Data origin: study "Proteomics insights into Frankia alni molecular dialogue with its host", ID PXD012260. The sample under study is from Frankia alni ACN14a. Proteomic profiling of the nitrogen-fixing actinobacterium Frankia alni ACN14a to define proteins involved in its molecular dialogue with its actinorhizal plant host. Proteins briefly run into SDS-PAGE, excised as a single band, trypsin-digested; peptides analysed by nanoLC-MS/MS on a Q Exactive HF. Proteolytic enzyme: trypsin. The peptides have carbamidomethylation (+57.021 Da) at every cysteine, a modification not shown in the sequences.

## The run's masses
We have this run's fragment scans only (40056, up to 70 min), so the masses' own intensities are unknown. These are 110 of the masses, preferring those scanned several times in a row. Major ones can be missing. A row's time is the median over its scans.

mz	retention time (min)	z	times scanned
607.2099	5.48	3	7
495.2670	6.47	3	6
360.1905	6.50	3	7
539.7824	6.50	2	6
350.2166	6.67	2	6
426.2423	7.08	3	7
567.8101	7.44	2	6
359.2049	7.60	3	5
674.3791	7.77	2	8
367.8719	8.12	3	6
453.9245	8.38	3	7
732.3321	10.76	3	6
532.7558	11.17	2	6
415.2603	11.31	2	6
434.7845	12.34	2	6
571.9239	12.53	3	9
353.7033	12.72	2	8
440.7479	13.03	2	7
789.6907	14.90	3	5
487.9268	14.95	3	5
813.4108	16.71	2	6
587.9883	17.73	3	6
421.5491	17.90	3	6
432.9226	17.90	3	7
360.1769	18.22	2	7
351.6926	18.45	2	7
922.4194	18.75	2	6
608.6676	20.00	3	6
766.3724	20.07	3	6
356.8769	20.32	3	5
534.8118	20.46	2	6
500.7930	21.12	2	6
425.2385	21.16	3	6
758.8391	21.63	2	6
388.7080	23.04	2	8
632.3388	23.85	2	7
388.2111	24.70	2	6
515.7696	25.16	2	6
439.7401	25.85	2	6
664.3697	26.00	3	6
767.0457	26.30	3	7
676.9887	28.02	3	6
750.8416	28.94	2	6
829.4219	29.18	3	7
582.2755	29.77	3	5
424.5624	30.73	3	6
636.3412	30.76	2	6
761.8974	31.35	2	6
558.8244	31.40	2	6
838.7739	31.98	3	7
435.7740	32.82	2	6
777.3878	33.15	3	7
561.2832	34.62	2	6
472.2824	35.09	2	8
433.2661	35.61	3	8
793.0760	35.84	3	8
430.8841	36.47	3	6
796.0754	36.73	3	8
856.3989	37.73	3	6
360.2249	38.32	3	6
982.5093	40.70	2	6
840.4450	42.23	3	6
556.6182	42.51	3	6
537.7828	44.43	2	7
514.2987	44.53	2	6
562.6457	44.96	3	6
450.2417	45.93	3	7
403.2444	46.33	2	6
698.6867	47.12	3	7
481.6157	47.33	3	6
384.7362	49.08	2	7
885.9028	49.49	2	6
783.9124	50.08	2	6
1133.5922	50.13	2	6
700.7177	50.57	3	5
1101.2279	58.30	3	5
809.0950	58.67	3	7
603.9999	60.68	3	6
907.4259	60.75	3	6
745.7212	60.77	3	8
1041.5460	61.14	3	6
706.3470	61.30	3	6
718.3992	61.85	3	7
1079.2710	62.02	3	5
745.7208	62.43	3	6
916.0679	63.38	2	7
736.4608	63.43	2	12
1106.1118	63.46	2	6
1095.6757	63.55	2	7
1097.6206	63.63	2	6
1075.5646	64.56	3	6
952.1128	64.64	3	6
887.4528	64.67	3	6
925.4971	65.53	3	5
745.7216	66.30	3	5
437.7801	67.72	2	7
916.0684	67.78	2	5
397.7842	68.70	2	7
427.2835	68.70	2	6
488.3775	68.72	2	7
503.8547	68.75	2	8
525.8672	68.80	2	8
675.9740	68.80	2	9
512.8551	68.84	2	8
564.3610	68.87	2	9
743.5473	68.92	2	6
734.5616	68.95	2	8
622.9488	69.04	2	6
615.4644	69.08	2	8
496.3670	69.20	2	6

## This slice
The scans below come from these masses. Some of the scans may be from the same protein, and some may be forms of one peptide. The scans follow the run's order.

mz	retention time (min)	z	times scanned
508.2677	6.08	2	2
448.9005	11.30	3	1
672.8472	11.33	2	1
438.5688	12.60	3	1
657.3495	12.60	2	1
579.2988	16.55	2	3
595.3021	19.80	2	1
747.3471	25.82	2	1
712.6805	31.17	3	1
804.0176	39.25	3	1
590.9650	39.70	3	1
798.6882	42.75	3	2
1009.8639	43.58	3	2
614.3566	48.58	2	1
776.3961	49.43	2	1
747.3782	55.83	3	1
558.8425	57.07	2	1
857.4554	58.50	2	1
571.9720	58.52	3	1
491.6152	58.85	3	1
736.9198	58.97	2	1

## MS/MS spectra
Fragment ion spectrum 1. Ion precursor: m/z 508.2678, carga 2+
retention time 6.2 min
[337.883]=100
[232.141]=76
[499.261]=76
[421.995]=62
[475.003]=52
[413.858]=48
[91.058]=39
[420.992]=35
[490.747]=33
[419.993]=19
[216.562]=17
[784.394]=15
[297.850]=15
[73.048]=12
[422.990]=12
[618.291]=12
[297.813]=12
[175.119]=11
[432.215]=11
Proposed peptide: QLRGEAEGR
Probability: 0.90
Assigned peaks: 232.14 is y2; 499.26 is prec-H2O++; 784.39 is b7; 175.12 is y1; 432.22 is y4

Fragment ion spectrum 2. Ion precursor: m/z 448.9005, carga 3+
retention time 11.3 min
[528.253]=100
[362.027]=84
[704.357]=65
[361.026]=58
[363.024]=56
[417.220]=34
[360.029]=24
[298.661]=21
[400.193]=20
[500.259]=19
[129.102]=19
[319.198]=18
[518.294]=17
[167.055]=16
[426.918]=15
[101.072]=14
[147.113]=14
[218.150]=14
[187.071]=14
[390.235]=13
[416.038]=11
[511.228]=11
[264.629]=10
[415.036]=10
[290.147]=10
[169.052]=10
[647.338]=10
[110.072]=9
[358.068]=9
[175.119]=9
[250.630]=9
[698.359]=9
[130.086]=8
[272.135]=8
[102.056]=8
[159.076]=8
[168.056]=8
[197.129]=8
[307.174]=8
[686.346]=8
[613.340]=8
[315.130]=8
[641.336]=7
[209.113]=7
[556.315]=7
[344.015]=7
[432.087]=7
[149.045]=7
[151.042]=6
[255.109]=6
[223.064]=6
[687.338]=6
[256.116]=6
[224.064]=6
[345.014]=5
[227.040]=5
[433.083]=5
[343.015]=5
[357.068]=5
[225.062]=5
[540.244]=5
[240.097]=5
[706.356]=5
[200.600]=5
Proposed peptide: DRQQIGEQATAK
Probability: 0.99
Assigned peaks: 528.25 is b4; 704.36 is y7; 400.19 is b3; 500.26 is a4; 129.10 is y1-H2O; 319.20 is y3; 518.29 is y5; 101.07 is Imm-Q; 147.11 is y1; 218.15 is y2; 390.24 is y4; 511.23 is b4-NH3; 264.63 is b4++; 647.34 is y6; 698.36 is b6; 130.09 is y1-NH3; 272.14 is b2; 102.06 is Imm-E; 686.35 is y7-H2O; 613.34 is a5; 315.13 is int. GEQ; 641.34 is b5; 255.11 is b2-NH3; 256.12 is b4-NH3++; 200.60 is b3++

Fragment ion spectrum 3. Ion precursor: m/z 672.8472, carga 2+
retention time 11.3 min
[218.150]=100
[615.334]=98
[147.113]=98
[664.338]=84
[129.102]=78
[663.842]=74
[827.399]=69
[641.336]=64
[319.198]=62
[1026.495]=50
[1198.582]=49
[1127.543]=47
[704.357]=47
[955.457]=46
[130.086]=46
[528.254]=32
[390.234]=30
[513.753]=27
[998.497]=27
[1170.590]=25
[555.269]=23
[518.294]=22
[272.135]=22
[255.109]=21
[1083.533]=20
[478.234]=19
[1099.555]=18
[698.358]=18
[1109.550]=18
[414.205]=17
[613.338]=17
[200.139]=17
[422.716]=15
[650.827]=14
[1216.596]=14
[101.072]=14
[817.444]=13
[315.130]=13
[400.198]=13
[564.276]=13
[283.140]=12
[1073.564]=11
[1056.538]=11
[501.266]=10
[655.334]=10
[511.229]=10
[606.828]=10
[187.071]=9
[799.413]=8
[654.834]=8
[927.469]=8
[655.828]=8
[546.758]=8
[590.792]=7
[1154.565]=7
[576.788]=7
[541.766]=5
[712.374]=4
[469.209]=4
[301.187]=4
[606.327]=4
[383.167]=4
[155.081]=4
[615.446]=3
Same neutral mass as scan 2, at another charge and at about the same time. Shared peaks include that scan's b5, b6, y1, y2, y3, y4, y5 and y7.
Proposed peptide: DRQQIGEQATAK
Probability: 0.99
Assigned peaks: 218.15 is y2; 615.33 is y11++; 147.11 is y1; 664.34 is prec-NH3++; 129.10 is y1-H2O; 663.84 is prec-H2O++; 827.40 is b7; 641.34 is b5; 319.20 is y3; 1026.50 is b9; 1198.58 is b11; 1127.54 is b10; 704.36 is y7; 955.46 is b8; 130.09 is y1-NH3; 528.25 is b4; 390.23 is y4; 513.75 is b9++; 998.50 is a9; 1170.59 is a11; 555.27 is b10-H2O++; 518.29 is y5; 272.14 is b2; 255.11 is b2-NH3; 478.23 is b8++; 1099.56 is a10; 698.36 is b6; 414.21 is b7++; 613.34 is a5; 200.14 is y2-H2O; 101.07 is Imm-Q; 817.44 is y8; 315.13 is int. GEQ; 400.20 is b3; 564.28 is b10++; 1073.56 is y10; 1056.54 is y10-NH3; 501.27 is y5-NH3; 511.23 is b4-NH3; 187.07 is int. GE; 927.47 is a8; 590.79 is b11-H2O++; 301.19 is y3-H2O; 606.33 is y11-H2O++; 383.17 is b3-NH3

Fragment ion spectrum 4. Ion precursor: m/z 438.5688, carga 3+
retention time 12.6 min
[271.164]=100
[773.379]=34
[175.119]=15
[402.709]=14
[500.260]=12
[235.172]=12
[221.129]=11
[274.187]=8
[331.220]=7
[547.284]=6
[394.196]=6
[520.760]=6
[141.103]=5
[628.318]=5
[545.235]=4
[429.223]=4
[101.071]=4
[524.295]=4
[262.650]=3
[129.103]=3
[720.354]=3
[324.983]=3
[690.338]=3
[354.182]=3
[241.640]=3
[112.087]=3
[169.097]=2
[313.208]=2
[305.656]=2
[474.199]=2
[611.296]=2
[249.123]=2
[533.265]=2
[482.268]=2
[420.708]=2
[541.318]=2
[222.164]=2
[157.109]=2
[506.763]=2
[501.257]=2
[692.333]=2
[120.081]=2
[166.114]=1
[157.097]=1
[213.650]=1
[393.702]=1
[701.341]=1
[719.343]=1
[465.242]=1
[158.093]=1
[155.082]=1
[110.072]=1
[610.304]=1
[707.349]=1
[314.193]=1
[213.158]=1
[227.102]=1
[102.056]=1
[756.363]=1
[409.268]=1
Proposed peptide: RRIDPESGEVR
Probability: 0.99
Assigned peaks: 271.16 is b4++; 773.38 is y7; 175.12 is y1; 274.19 is y2; 547.28 is y5; 520.76 is b9++; 524.30 is b4-NH3; 262.65 is b4-NH3++; 112.09 is Imm-R-NH3; 313.21 is b2; 541.32 is b4; 157.11 is b2++; 213.65 is b3++; 158.09 is y1-NH3; 227.10 is int. PE; 102.06 is Imm-E; 409.27 is b3-NH3

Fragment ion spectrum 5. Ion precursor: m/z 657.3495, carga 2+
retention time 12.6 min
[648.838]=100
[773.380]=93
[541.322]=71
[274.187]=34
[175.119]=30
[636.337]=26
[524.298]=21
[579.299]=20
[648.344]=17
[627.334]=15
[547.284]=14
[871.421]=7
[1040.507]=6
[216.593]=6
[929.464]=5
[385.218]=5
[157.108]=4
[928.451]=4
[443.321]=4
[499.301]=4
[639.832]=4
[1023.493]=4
The same neutral mass as scan 4, at another charge and at about the same time. Shared peaks include that scan's b4, y1, y2, y5 and y7.
Proposed peptide: RRIDPESGEVR
Probability: 0.99
Assigned peaks: 648.84 is prec-NH3++; 773.38 is y7; 541.32 is b4; 274.19 is y2; 175.12 is y1; 524.30 is b4-NH3; 579.30 is y10++; 648.34 is prec-H2O++; 547.28 is y5; 1040.51 is b9; 385.22 is y3-H2O; 157.11 is y1-H2O; 1023.49 is b9-NH3

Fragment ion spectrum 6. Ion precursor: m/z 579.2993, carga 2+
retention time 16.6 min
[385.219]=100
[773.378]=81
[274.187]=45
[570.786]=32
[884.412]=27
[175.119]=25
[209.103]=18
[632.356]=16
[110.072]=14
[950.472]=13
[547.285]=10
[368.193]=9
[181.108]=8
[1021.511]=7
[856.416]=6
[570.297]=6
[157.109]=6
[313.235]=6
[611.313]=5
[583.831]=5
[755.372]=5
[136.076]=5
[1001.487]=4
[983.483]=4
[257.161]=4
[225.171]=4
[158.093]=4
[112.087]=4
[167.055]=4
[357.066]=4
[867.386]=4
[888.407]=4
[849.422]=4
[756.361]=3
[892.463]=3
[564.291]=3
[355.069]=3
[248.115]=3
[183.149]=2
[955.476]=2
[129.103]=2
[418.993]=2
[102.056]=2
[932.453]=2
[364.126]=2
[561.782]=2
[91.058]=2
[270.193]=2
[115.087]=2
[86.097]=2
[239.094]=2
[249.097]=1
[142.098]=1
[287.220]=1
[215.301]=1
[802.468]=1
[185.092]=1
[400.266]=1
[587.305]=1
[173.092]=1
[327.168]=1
Compared with scan 5, the neutral mass is about 156.10 Da lighter. Shared peaks include that scan's y1, y2, y5 and y7. Shifted by that mass: scan 5's b4 to 385.22 (b3 here), b9 to 884.41 (b8 here).
Proposed peptide: RIDPESGEVR
Probability: 0.99
Assigned peaks: 385.22 is b3; 773.38 is y7; 274.19 is y2; 570.79 is prec-NH3++; 884.41 is b8; 175.12 is y1; 547.29 is y5; 368.19 is b3-NH3; 856.42 is a8; 570.30 is prec-H2O++; 157.11 is y1-H2O; 611.31 is b5; 755.37 is b7; 1001.49 is y9; 983.48 is b9; 257.16 is y2-NH3; 158.09 is y1-NH3; 112.09 is Imm-R-NH3; 867.39 is b8-NH3; 888.41 is y8; 756.36 is y7-NH3; 102.06 is Imm-E; 270.19 is b2; 86.10 is Imm-L/I
Looks chimeric with: HATGVENFQR (2+), giving 209.10 is b2; 564.29 is y4; 849.42 is y7; 950.47 is y8; 1021.51 is y9

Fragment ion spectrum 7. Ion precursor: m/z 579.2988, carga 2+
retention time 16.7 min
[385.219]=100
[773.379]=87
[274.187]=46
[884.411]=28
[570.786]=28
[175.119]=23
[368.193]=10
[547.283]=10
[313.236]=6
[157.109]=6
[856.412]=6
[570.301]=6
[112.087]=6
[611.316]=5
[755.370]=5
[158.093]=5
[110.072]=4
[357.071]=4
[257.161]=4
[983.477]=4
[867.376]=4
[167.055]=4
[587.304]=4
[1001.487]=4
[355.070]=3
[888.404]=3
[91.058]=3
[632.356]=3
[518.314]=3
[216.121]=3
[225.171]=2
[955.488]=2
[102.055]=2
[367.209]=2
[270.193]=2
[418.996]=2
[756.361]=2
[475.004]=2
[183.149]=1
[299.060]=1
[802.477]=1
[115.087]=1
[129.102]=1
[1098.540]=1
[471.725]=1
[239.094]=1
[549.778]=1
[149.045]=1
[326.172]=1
Same precursor as scan 6 and at about the same time. Shared peaks include scan 6's b8, b9, y1, y2, y5, y7, y8 and y9.
Proposed peptide: RIDPESGEVR
Probability: 0.99
Assigned peaks: 385.22 is b3; 773.38 is y7; 274.19 is y2; 884.41 is b8; 570.79 is prec-NH3++; 175.12 is y1; 368.19 is b3-NH3; 547.28 is y5; 157.11 is y1-H2O; 856.41 is a8; 112.09 is Imm-R-NH3; 611.32 is b5; 755.37 is b7; 158.09 is y1-NH3; 257.16 is y2-NH3; 983.48 is b9; 867.38 is b8-NH3; 1001.49 is y9; 888.40 is y8; 955.49 is a9; 102.06 is Imm-E; 367.21 is b3-H2O; 270.19 is b2; 326.17 is int. IDP

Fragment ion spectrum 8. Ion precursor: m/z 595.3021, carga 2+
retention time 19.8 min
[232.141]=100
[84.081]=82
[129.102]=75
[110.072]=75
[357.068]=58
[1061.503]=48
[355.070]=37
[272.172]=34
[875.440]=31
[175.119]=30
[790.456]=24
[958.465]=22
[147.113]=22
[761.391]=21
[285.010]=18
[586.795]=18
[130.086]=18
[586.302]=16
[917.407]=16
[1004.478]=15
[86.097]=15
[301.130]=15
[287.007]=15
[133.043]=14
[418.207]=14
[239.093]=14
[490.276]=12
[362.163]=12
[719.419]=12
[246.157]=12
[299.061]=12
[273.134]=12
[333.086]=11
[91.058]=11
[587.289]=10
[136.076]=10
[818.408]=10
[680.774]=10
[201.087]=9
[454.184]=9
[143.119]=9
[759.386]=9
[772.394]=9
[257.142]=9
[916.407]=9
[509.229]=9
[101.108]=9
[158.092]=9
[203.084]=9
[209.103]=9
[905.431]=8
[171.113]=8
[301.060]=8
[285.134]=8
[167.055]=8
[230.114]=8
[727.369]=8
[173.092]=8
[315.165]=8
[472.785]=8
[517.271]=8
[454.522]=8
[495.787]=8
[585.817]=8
Proposed peptide: KGEGGPFVADGR
Probability: 0.99
Assigned peaks: 232.14 is y2; 84.08 is Imm-K-NH3; 1061.50 is y11; 875.44 is y9; 175.12 is y1; 958.47 is b10; 761.39 is y7; 586.80 is prec-NH3++; 586.30 is prec-H2O++; 1004.48 is y10; 418.21 is y4; 818.41 is y8; 772.39 is b8; 509.23 is b6-NH3; 101.11 is a1; 158.09 is y1-NH3; 315.17 is b3; 517.27 is y5

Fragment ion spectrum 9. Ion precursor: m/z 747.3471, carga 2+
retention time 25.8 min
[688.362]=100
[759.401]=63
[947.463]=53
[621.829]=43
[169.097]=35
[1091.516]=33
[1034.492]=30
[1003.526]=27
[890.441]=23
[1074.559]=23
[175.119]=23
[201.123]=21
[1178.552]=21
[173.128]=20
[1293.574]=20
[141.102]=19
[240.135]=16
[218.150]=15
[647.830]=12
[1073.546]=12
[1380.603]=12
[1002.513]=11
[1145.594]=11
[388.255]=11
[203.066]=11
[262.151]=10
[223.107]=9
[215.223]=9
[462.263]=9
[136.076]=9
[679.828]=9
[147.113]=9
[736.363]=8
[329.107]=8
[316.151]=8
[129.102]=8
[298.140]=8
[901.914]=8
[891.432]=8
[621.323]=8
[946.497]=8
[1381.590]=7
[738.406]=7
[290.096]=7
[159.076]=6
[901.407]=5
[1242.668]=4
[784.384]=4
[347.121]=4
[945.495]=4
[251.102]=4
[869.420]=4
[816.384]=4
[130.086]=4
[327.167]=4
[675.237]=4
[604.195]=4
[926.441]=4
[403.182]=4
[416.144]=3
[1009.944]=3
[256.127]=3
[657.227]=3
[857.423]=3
Proposed peptide: ISDSGSGMAPETVSR
Probability: 0.99
Assigned peaks: 688.36 is y6; 759.40 is y7; 947.46 is y9; 169.10 is int. AP; 1091.52 is y11; 1034.49 is y10; 890.44 is y8; 175.12 is y1; 201.12 is b2; 1178.55 is y12; 173.13 is a2; 1293.57 is y13; 141.10 is int. AP-CO; 1380.60 is y14; 203.07 is int. SD; 262.15 is y2; 462.26 is y4; 316.15 is b3; 298.14 is b3-H2O; 290.10 is int. SDS; 347.12 is int. SDSG; 403.18 is b4

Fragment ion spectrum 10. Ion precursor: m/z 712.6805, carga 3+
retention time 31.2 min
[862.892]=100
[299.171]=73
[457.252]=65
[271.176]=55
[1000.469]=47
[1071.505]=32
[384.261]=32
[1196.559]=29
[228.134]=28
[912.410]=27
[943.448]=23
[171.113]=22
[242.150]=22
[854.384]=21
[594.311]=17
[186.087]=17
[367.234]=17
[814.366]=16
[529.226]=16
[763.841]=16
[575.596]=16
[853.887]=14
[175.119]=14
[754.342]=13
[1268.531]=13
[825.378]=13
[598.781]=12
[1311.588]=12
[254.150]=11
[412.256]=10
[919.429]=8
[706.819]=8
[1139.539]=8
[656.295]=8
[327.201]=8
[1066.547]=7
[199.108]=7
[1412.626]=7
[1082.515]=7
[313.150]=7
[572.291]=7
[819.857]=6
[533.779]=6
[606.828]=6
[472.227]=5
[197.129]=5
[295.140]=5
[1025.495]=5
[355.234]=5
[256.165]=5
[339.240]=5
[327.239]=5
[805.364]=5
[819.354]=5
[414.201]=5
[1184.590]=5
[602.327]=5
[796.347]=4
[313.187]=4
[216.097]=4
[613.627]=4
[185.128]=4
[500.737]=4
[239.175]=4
Proposed peptide: LGGALPTNTDGGGLSACHPGQR
Probability: 0.99
Assigned peaks: 862.89 is y17++; 299.17 is b4; 457.25 is y4; 271.18 is a4; 384.26 is a5; 1196.56 is y12; 228.13 is b3; 912.41 is y8; 171.11 is b2; 854.38 is y17-NH3++; 594.31 is y5; 186.09 is int. GQ; 814.37 is y16++; 529.23 is int. PTNTD; 763.84 is y15++; 853.89 is y17-H2O++; 175.12 is y1; 754.34 is y6; 825.38 is y7; 598.78 is y12++; 1311.59 is y13; 412.26 is b5; 919.43 is y18++; 706.82 is y14++; 1139.54 is y11; 656.30 is y13++; 199.11 is int. PT; 1412.63 is y14; 1082.52 is y10; 313.15 is int. PTN; 295.14 is int. PTN-H2O; 1025.50 is y9; 805.36 is y16-H2O++; 414.20 is int. PTNT; 216.10 is int. TN; 185.13 is int. AL
Looks chimeric with: VAALAGPEDEQAVR (2+), giving 242.15 is b3; 355.23 is b4; 602.33 is y5; 943.45 is y8; 1000.47 is y9; 1071.51 is y10; 1184.59 is y11

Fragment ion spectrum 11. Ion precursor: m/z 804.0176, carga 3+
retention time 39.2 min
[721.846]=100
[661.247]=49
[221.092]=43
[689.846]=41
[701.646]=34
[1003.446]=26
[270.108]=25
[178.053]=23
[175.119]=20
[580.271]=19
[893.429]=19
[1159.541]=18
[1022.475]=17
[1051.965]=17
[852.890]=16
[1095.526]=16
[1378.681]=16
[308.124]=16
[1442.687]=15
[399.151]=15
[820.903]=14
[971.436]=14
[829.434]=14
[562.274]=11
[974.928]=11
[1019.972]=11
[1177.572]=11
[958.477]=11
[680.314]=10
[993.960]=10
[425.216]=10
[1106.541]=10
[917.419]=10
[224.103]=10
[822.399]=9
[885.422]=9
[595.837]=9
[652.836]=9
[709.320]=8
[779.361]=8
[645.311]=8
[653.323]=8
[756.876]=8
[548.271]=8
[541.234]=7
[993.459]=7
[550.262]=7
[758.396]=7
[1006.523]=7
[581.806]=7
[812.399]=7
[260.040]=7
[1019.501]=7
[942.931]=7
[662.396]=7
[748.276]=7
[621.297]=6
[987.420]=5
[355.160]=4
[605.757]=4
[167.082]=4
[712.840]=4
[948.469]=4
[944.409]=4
Proposed peptide: YGSPGDEFDPSVHEALM[Oxidation]HSYR
Probability: 0.99
Assigned peaks: 721.85 is y12++; 661.25 is int. PGDEFD; 221.09 is b2; 689.85 is y12-CH4SO++; 701.65 is y18+++; 1003.45 is y17++; 270.11 is int. PGD; 175.12 is y1; 580.27 is y9++; 893.43 is y7; 1159.54 is y9; 1022.48 is y8; 1051.97 is y18++; 852.89 is y14++; 1378.68 is y12-CH4SO; 308.12 is b3; 1442.69 is y12; 399.15 is int. PGDE; 971.44 is y17-CH4SO++; 829.43 is y7-CH4SO; 562.27 is y4; 974.93 is y16++; 1019.97 is y18-CH4SO++; 958.48 is y8-CH4SO; 425.22 is y3; 917.42 is y15++; 822.40 is y6; 885.42 is y15-CH4SO++; 709.32 is y5; 779.36 is y13++; 645.31 is y5-CH4SO; 548.27 is y9-CH4SO++; 550.26 is int. PSVHE; 758.40 is y6-CH4SO; 942.93 is y16-CH4SO++; 621.30 is y10-NH3++; 355.16 is y5++; 712.84 is y12-H2O++

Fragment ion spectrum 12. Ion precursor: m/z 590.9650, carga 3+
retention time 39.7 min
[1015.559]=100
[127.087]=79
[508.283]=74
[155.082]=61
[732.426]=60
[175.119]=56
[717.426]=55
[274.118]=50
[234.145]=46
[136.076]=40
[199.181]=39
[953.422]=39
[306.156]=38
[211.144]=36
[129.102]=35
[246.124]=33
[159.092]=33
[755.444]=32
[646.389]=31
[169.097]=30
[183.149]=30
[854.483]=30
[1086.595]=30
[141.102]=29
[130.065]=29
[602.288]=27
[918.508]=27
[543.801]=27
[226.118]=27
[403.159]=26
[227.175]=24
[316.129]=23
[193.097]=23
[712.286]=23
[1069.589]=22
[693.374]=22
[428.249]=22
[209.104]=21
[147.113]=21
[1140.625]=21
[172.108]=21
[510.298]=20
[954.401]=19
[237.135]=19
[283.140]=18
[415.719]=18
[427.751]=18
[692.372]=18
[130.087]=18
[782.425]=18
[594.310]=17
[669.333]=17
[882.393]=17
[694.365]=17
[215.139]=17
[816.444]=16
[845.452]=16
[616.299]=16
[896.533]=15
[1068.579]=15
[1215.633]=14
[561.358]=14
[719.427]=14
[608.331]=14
Proposed peptide: GPQSWEAPYGHTLISK
Probability: 0.99
Assigned peaks: 1015.56 is y9; 127.09 is a2; 508.28 is y9++; 155.08 is b2; 234.15 is y2; 136.08 is Imm-Y; 129.10 is y1-H2O; 159.09 is Imm-W; 755.44 is y7; 1086.60 is y10; 918.51 is y8; 543.80 is y10++; 403.16 is int. SWE; 147.11 is y1; 283.14 is b3; 130.09 is y1-NH3; 669.33 is int. PYGHTL; 1068.58 is y10-H2O; 1215.63 is y11; 561.36 is y5

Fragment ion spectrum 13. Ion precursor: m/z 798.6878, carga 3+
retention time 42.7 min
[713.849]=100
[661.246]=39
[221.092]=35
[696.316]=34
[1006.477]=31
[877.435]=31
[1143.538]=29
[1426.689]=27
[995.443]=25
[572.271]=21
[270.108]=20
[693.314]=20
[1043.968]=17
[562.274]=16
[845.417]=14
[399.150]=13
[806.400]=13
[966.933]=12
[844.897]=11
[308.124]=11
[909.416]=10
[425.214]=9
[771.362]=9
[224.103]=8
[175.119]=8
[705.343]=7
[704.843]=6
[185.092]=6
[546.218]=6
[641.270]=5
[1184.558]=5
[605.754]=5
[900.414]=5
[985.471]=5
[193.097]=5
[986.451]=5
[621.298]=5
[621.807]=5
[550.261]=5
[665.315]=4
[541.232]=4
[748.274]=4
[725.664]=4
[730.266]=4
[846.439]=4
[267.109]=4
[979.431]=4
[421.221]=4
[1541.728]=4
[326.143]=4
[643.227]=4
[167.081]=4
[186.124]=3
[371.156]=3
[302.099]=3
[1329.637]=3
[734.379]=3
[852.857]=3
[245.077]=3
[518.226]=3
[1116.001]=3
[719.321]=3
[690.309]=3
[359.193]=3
Relative to scan 11, the neutral mass is about 15.99 Da lighter. The peaks in common include scan 11's b2, b3, y1, y3 and y4. Moved by the same mass, divided by the ion's charge: that scan's y6 to 806.40, y7 to 877.44, y8 to 1006.48, y9 to 1143.54, y9++ to 572.27.
Proposed peptide: YGSPGDEFDPSVHEALMHSYR
Probability: 0.99
Assigned peaks: 713.85 is y12++; 661.25 is int. PGDEFD; 221.09 is b2; 696.32 is y18+++; 1006.48 is y8; 877.44 is y7; 1143.54 is y9; 1426.69 is y12; 995.44 is y17++; 572.27 is y9++; 270.11 is int. PGD; 693.31 is y5; 1043.97 is y18++; 562.27 is y4; 399.15 is int. PGDE; 806.40 is y6; 966.93 is y16++; 844.90 is y14++; 308.12 is b3; 909.42 is y15++; 425.21 is y3; 771.36 is y13++; 175.12 is y1; 705.34 is y12-H2O++ 13C; 704.84 is y12-H2O++; 185.09 is int. SP; 546.22 is int. PGDEF; 900.41 is y15-H2O++; 193.10 is a2; 621.30 is int. PSVHEA; 621.81 is y10++; 550.26 is int. PSVHE; 267.11 is int. HE; 421.22 is int. PSVH; 1541.73 is y13; 167.08 is int. SP-H2O; 302.10 is int. GDE; 1329.64 is y11; 245.08 is int. DE; 1116.00 is y20++

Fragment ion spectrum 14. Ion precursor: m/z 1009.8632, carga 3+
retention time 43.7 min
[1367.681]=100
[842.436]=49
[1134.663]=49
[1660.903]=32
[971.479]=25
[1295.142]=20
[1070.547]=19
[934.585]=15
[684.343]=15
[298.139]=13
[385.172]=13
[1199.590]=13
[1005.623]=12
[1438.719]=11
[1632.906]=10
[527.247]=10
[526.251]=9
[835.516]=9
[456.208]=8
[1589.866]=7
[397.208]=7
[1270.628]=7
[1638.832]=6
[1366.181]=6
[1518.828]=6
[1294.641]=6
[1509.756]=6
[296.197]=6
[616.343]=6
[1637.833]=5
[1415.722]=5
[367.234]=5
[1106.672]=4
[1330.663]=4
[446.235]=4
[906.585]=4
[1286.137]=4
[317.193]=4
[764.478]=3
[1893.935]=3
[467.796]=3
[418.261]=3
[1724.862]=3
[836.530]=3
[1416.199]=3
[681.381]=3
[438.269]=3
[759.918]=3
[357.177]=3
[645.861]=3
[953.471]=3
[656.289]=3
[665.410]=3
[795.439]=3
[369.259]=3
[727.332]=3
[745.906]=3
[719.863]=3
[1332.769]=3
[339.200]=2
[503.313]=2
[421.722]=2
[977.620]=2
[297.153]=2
Proposed peptide: VLRPAQVAVAEPTGEAAPAEVEPEAVEAAR
Probability: 0.99
Assigned peaks: 1367.68 is y13; 842.44 is y8; 1134.66 is b11; 1660.90 is b17; 971.48 is y9; 1070.55 is y10; 934.59 is b9; 684.34 is y13++; 298.14 is int. AEP; 385.17 is int. EPTG; 1199.59 is y11; 1005.62 is b10; 1438.72 is y14; 1632.91 is a17; 527.25 is int. PTGEAA; 526.25 is int. PAEVE; 835.52 is b8; 456.21 is int. PTGEA; 1589.87 is b16; 397.21 is int. VAEP; 1270.63 is y12; 1518.83 is b15; 1509.76 is y15; 616.34 is y6; 1106.67 is a11; 446.24 is y4; 906.59 is a9; 317.19 is y3; 764.48 is b7; 1893.94 is y19; 467.80 is b9++; 418.26 is b8++; 759.92 is b15++; 953.47 is y9-H2O; 665.41 is b6; 795.44 is b16++; 369.26 is b3; 719.86 is y14++; 1332.77 is b13; 503.31 is b10++; 421.72 is y8++; 977.62 is a10; 297.15 is int. PAQ

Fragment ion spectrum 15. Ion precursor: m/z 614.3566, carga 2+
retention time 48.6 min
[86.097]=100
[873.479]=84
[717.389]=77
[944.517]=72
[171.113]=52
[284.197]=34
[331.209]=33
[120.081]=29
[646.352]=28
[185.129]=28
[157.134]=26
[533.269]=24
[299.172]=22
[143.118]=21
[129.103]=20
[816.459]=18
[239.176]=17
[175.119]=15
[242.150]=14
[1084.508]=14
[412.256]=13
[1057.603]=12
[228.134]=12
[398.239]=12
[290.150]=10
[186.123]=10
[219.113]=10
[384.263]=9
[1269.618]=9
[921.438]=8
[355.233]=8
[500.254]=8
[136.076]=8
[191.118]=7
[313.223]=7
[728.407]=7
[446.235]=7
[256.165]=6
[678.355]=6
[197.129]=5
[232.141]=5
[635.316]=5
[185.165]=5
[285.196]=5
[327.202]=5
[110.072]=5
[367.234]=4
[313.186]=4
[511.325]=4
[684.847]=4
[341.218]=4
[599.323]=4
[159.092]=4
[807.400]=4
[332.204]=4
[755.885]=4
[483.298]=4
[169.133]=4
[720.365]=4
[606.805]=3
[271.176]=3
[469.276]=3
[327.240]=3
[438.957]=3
Proposed peptide: VAIAGVALSDVGR
Probability: 0.99
Assigned peaks: 86.10 is Imm-L/I; 873.48 is y9; 717.39 is y7; 944.52 is y10; 171.11 is b2; 284.20 is b3; 331.21 is y3; 646.35 is y6; 533.27 is y5; 299.17 is int. AGVA; 143.12 is a2; 816.46 is y8; 175.12 is y1; 242.15 is int. IAG; 412.26 is b5; 1057.60 is y11; 228.13 is int. AGV; 384.26 is a5; 355.23 is b4; 446.24 is y4; 256.17 is int. AIA; 232.14 is y2; 313.19 is int. AIAG; 511.33 is b6; 341.22 is int. IAGV; 327.24 is a4
Looks chimeric with: IAFAAVGKYNEFENLR (3+), giving 185.13 is b2; 678.36 is y5; 807.40 is y6; 921.44 is y7; 1084.51 is y8; 1269.62 is y10

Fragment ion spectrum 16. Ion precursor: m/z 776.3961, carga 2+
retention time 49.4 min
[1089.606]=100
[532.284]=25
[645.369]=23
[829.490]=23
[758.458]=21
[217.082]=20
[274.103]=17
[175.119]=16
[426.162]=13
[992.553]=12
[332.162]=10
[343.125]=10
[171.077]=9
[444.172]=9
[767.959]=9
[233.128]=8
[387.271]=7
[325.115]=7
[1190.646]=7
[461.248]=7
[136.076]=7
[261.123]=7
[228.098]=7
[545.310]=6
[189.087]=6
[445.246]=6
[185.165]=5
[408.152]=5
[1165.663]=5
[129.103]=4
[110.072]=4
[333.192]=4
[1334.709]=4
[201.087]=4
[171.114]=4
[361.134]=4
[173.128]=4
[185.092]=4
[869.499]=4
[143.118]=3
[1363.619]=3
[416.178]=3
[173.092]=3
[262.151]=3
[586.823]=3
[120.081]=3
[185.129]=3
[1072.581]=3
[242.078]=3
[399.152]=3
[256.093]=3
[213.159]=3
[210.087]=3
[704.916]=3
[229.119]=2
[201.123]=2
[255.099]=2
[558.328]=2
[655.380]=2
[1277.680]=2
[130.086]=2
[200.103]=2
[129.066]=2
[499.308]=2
Proposed peptide: TDGSTPYALIAQASR selected as M+1
Probability: 0.99
Assigned peaks: 1089.61 is y10; 532.28 is y5; 645.37 is y6; 829.49 is y8; 758.46 is y7; 217.08 is b2; 274.10 is b3; 175.12 is y1; 992.55 is y9; 332.16 is int. PYA; 343.13 is b4-H2O; 444.17 is b5-H2O; 233.13 is int. PY-CO; 1190.65 is y11; 461.25 is y4; 136.08 is Imm-Y; 261.12 is int. PY; 545.31 is y10++; 189.09 is a2; 445.25 is int. PYAL; 333.19 is y3; 1334.71 is y13; 361.13 is b4; 262.15 is y2; 586.82 is y11-H2O++; 185.13 is int. AL; 1072.58 is y10-NH3; 256.09 is b3-H2O; 558.33 is int. PYALI; 1277.68 is y12; 200.10 is int. AQ

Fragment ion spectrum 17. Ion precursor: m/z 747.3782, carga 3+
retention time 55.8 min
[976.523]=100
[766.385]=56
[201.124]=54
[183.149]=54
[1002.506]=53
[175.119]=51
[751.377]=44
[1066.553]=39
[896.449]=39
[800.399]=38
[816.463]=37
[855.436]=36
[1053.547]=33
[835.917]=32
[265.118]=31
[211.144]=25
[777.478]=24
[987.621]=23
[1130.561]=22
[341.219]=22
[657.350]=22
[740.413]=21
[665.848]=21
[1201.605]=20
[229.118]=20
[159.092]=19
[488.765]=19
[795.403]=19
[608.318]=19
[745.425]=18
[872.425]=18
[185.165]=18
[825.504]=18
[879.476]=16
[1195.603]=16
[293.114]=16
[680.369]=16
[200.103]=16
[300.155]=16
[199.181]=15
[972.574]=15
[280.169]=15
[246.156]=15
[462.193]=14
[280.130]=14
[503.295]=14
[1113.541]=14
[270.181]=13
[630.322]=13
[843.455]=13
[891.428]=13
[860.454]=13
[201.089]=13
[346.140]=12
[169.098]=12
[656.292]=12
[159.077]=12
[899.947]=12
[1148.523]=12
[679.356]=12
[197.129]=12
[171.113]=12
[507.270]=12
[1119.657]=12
Proposed peptide: HMHEFGTTIEQLAEIAVSAR
Probability: 0.90
Assigned peaks: 175.12 is y1; 816.46 is y8; 745.43 is y7; 246.16 is y2; 462.19 is b8-H2O++; 503.30 is y5; 656.29 is b11++
Looks chimeric with: ADIEGLTDASSLFR (2+), giving 300.16 is b3; 680.37 is y6; 795.40 is y7; 896.45 is y8; 1066.55 is y10; 1195.60 is y11

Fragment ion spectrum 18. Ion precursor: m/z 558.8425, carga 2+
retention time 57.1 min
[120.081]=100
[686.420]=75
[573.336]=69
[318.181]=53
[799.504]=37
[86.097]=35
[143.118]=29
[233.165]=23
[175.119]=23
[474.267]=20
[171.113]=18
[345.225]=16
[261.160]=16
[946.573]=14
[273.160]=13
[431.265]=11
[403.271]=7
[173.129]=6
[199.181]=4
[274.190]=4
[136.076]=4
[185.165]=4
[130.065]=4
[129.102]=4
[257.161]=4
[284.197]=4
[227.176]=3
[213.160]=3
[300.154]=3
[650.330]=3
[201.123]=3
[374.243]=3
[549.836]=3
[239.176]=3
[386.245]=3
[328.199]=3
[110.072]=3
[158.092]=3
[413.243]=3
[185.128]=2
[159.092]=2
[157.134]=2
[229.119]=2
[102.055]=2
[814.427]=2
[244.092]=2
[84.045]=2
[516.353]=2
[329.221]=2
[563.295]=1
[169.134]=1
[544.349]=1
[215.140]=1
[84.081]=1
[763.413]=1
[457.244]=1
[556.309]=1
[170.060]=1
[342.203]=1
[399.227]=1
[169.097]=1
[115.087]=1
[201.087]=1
Proposed peptide: GLFLIVEAVR
Probability: 0.99
Assigned peaks: 120.08 is Imm-F; 686.42 is y6; 573.34 is y5; 318.18 is b3; 799.50 is y7; 86.10 is Imm-L/I; 143.12 is a2; 233.17 is int. LF-CO; 175.12 is y1; 474.27 is y4; 171.11 is b2; 345.23 is y3; 261.16 is int. LF; 946.57 is y8; 431.27 is b4; 403.27 is a4; 199.18 is int. LI-CO; 274.19 is y2; 185.17 is int. IV-CO; 257.16 is y2-NH3; 227.18 is int. LI; 213.16 is int. IV; 300.15 is int. VEA; 201.12 is int. VE-CO; 374.24 is int. LFL; 549.84 is prec-H2O++; 328.20 is y3-NH3; 158.09 is y1-NH3; 229.12 is int. VE; 102.06 is Imm-E; 84.05 is Imm-E-H2O; 516.35 is a5; 544.35 is b5; 457.24 is y4-NH3; 556.31 is y5-NH3; 342.20 is int. IVE; 201.09 is int. EA

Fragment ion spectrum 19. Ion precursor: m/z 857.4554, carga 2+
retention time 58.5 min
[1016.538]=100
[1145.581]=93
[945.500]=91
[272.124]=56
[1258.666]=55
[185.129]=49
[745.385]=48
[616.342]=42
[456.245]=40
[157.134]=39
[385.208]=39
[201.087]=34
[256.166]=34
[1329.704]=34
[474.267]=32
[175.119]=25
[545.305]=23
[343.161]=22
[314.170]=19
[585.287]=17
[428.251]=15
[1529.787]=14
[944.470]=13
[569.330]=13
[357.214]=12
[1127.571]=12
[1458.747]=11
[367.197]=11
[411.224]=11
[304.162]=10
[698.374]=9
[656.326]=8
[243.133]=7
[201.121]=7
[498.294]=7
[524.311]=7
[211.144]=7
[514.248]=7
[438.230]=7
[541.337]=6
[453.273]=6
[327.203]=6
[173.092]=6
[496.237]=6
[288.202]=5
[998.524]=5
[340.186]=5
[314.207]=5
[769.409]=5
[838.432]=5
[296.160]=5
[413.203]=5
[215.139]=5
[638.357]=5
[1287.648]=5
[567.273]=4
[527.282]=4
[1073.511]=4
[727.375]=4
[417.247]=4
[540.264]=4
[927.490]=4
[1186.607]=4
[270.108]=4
Proposed peptide: AIAEALEASLEAAGLER
Probability: 0.99
Assigned peaks: 1016.54 is y10; 1145.58 is y11; 945.50 is y9; 272.12 is int. AEA; 1258.67 is y12; 185.13 is b2; 745.39 is y7; 616.34 is y6; 456.25 is b5; 157.13 is a2; 385.21 is b4; 201.09 is int. AE; 256.17 is b3; 1329.70 is y13; 474.27 is y4; 175.12 is y1; 545.31 is y5; 314.17 is int. IAE; 428.25 is a5; 1529.79 is y15; 569.33 is b6; 357.21 is a4; 1127.57 is y11-H2O; 1458.75 is y14; 367.20 is b4-H2O; 304.16 is y2; 698.37 is b7; 243.13 is int. LE; 541.34 is a6; 173.09 is int. AE-CO; 998.52 is y10-H2O; 769.41 is b8; 838.43 is b9-H2O; 296.16 is int. IAE-H2O; 215.14 is int. LE-CO; 727.38 is y7-H2O; 417.25 is y3; 927.49 is y9-H2O

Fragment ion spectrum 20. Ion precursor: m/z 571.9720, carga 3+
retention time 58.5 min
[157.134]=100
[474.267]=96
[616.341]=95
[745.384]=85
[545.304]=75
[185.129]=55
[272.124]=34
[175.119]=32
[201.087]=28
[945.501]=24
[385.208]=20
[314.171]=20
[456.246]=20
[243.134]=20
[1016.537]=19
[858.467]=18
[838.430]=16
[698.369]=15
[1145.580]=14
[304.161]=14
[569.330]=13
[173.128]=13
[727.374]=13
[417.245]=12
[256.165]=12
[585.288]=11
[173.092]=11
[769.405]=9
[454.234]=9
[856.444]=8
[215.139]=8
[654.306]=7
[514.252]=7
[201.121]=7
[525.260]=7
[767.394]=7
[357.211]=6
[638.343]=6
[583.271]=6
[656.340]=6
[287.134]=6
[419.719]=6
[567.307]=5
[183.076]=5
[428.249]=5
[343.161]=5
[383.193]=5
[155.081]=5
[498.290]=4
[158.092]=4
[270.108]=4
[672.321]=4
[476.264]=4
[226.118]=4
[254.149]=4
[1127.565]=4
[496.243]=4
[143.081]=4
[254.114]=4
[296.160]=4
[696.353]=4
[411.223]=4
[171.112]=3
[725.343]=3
Same neutral mass as scan 19, at another charge and at about the same time. Shared peaks include scan 19's y3, y4, y5, y6, y7, y9, y10 and y11.
Proposed peptide: AIAEALEASLEAAGLER
Probability: 0.99
Assigned peaks: 157.13 is a2; 474.27 is y4; 616.34 is y6; 745.38 is y7; 545.30 is y5; 185.13 is b2; 272.12 is int. AEA; 175.12 is y1; 201.09 is int. AE; 945.50 is y9; 385.21 is b4; 314.17 is int. IAE; 456.25 is b5; 243.13 is int. LE; 1016.54 is y10; 858.47 is y8; 838.43 is b9-H2O; 698.37 is b7; 1145.58 is y11; 304.16 is y2; 569.33 is b6; 173.13 is int. SL-CO; 727.37 is y7-H2O; 417.25 is y3; 256.17 is b3; 173.09 is int. AE-CO; 769.41 is b8; 856.44 is b9; 215.14 is int. LE-CO; 201.12 is int. SL; 357.21 is a4; 287.13 is y2-NH3; 183.08 is int. AE-H2O; 428.25 is a5; 158.09 is y1-NH3; 1127.57 is y11-H2O; 143.08 is int. AA; 254.11 is int. AEA-H2O; 296.16 is int. IAE-H2O; 171.11 is int. GL

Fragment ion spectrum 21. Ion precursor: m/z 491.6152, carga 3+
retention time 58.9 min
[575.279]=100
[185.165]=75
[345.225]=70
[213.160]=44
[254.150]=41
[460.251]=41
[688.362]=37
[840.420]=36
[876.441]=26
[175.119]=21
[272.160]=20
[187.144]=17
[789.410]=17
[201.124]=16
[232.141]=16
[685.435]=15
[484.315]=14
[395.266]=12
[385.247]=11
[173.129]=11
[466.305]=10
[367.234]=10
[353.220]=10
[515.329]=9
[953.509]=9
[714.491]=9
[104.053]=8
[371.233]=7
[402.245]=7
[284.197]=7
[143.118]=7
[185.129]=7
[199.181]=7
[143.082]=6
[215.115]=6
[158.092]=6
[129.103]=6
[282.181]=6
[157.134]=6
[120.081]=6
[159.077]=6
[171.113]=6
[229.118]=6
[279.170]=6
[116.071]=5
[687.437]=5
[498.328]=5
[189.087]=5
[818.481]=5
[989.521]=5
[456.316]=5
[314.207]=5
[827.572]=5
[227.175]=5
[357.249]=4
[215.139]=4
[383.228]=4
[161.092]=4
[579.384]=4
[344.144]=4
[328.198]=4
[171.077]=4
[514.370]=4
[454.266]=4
Proposed peptide: VLASLLSTLDDIGR
Probability: 0.99
Assigned peaks: 575.28 is y5; 185.17 is a2; 345.23 is y3; 213.16 is b2; 254.15 is int. LAS-H2O; 460.25 is y4; 688.36 is y6; 876.44 is y8; 175.12 is y1; 272.16 is int. LAS; 187.14 is int. TL-CO; 789.41 is y7; 201.12 is int. SL; 232.14 is y2; 484.32 is b5; 385.25 is int. LASL; 173.13 is int. SL-CO; 466.31 is b5-H2O; 353.22 is b4-H2O; 371.23 is b4; 284.20 is b3; 143.12 is int. IG-CO; 185.13 is int. LA; 199.18 is int. LL-CO; 215.12 is y2-NH3; 158.09 is y1-NH3; 157.13 is int. LA-CO; 159.08 is int. AS; 171.11 is int. IG; 229.12 is int. LD; 189.09 is int. ST; 989.52 is y9; 456.32 is a5; 314.21 is int. SLL; 227.18 is int. LL; 215.14 is int. TL; 161.09 is int. ST-CO; 579.38 is b6-H2O; 344.14 is int. LDD; 328.20 is y3-NH3; 171.08 is int. ST-H2O

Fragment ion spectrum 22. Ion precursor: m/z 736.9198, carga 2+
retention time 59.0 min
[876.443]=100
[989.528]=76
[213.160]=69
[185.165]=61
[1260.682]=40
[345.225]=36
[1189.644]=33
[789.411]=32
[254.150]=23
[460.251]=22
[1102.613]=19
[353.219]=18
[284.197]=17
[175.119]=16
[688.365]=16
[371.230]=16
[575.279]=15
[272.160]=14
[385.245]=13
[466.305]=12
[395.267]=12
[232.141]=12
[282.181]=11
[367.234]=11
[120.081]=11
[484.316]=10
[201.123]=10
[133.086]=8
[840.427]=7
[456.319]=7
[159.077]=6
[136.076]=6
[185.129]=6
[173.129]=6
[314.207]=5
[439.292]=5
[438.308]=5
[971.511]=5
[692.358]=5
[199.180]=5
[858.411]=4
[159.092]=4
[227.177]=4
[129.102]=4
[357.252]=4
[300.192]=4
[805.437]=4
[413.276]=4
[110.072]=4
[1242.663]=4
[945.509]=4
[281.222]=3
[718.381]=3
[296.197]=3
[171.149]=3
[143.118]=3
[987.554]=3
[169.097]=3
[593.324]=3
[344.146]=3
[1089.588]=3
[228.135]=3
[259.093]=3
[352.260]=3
The same neutral mass as scan 21, at another charge and at about the same time. The peaks in common include that scan's y2, y3, y4, y5, y6, y7, y8 and y9.
Proposed peptide: VLASLLSTLDDIGR
Probability: 0.99
Assigned peaks: 876.44 is y8; 989.53 is y9; 213.16 is b2; 185.17 is a2; 1260.68 is y12; 345.23 is y3; 1189.64 is y11; 789.41 is y7; 254.15 is int. LAS-H2O; 460.25 is y4; 1102.61 is y10; 353.22 is b4-H2O; 284.20 is b3; 175.12 is y1; 688.37 is y6; 371.23 is b4; 575.28 is y5; 272.16 is int. LAS; 385.25 is int. LASL; 466.31 is b5-H2O; 232.14 is y2; 484.32 is b5; 201.12 is int. SL; 456.32 is a5; 159.08 is int. AS; 185.13 is int. LA; 173.13 is int. SL-CO; 314.21 is int. SLL; 971.51 is y9-H2O; 199.18 is int. LL-CO; 227.18 is int. LL; 1242.66 is y12-H2O; 296.20 is int. SLL-H2O; 344.15 is int. LDD

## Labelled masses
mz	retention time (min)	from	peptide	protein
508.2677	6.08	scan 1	QLRGEAEGR	Thiolase (Q0RK94)
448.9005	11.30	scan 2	DRQQIGEQATAK	grpE
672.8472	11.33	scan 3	DRQQIGEQATAK	grpE
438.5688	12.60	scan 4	RRIDPESGEVR	grpE
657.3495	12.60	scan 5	RRIDPESGEVR	grpE
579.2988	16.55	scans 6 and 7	RIDPESGEVR	grpE
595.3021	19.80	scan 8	KGEGGPFVADGR	Thiolase (Q0RK94)
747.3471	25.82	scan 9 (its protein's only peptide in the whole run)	ISDSGSGMAPETVSR	histidine kinase (Q0RSM2) (rests on one peptide)
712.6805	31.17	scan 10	LGGALPTNTDGGGLSACHPGQR	Thiolase (Q0RK94)
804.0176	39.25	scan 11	YGSPGDEFDPSVHEALM[Oxidation]HSYR	grpE
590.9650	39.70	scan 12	GPQSWEAPYGHTLISK	Thiolase (Q0RK94)
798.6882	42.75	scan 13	YGSPGDEFDPSVHEALMHSYR	grpE
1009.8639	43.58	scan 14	VLRPAQVAVAEPTGEAAPAEVEPEAVEAAR	grpE
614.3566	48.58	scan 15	VAIAGVALSDVGR	Thiolase (Q0RK94)
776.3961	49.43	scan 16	TDGSTPYALIAQASR selected as M+1	Thiolase (Q0RK94)
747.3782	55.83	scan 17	HMHEFGTTIEQLAEIAVSAR	Thiolase (Q0RK94)
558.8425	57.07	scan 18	GLFLIVEAVR	Thiolase (Q0RK94)
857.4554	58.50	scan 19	AIAEALEASLEAAGLER	grpE
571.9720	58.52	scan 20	AIAEALEASLEAAGLER	grpE
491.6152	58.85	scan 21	VLASLLSTLDDIGR	grpE
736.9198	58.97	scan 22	VLASLLSTLDDIGR	grpE

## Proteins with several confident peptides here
- Scans 1, 8, 10, 12, 15, 16, 17 and 18: 8 peptides of Thiolase (FRAAL3420, Q0RK94). These scans cover residues 5-32, 128-143, 151-170, 299-310 and 313-353 of its 381 residues.
- Scans 2, 3, 4, 5, 6, 7, 11, 13, 14, 19, 20, 21 and 22: 7 peptides of Protein GrpE (grpE, Q0RBC3). These scans cover residues 5-15, 74-99, 112-149 and 171-200 of its 237 residues.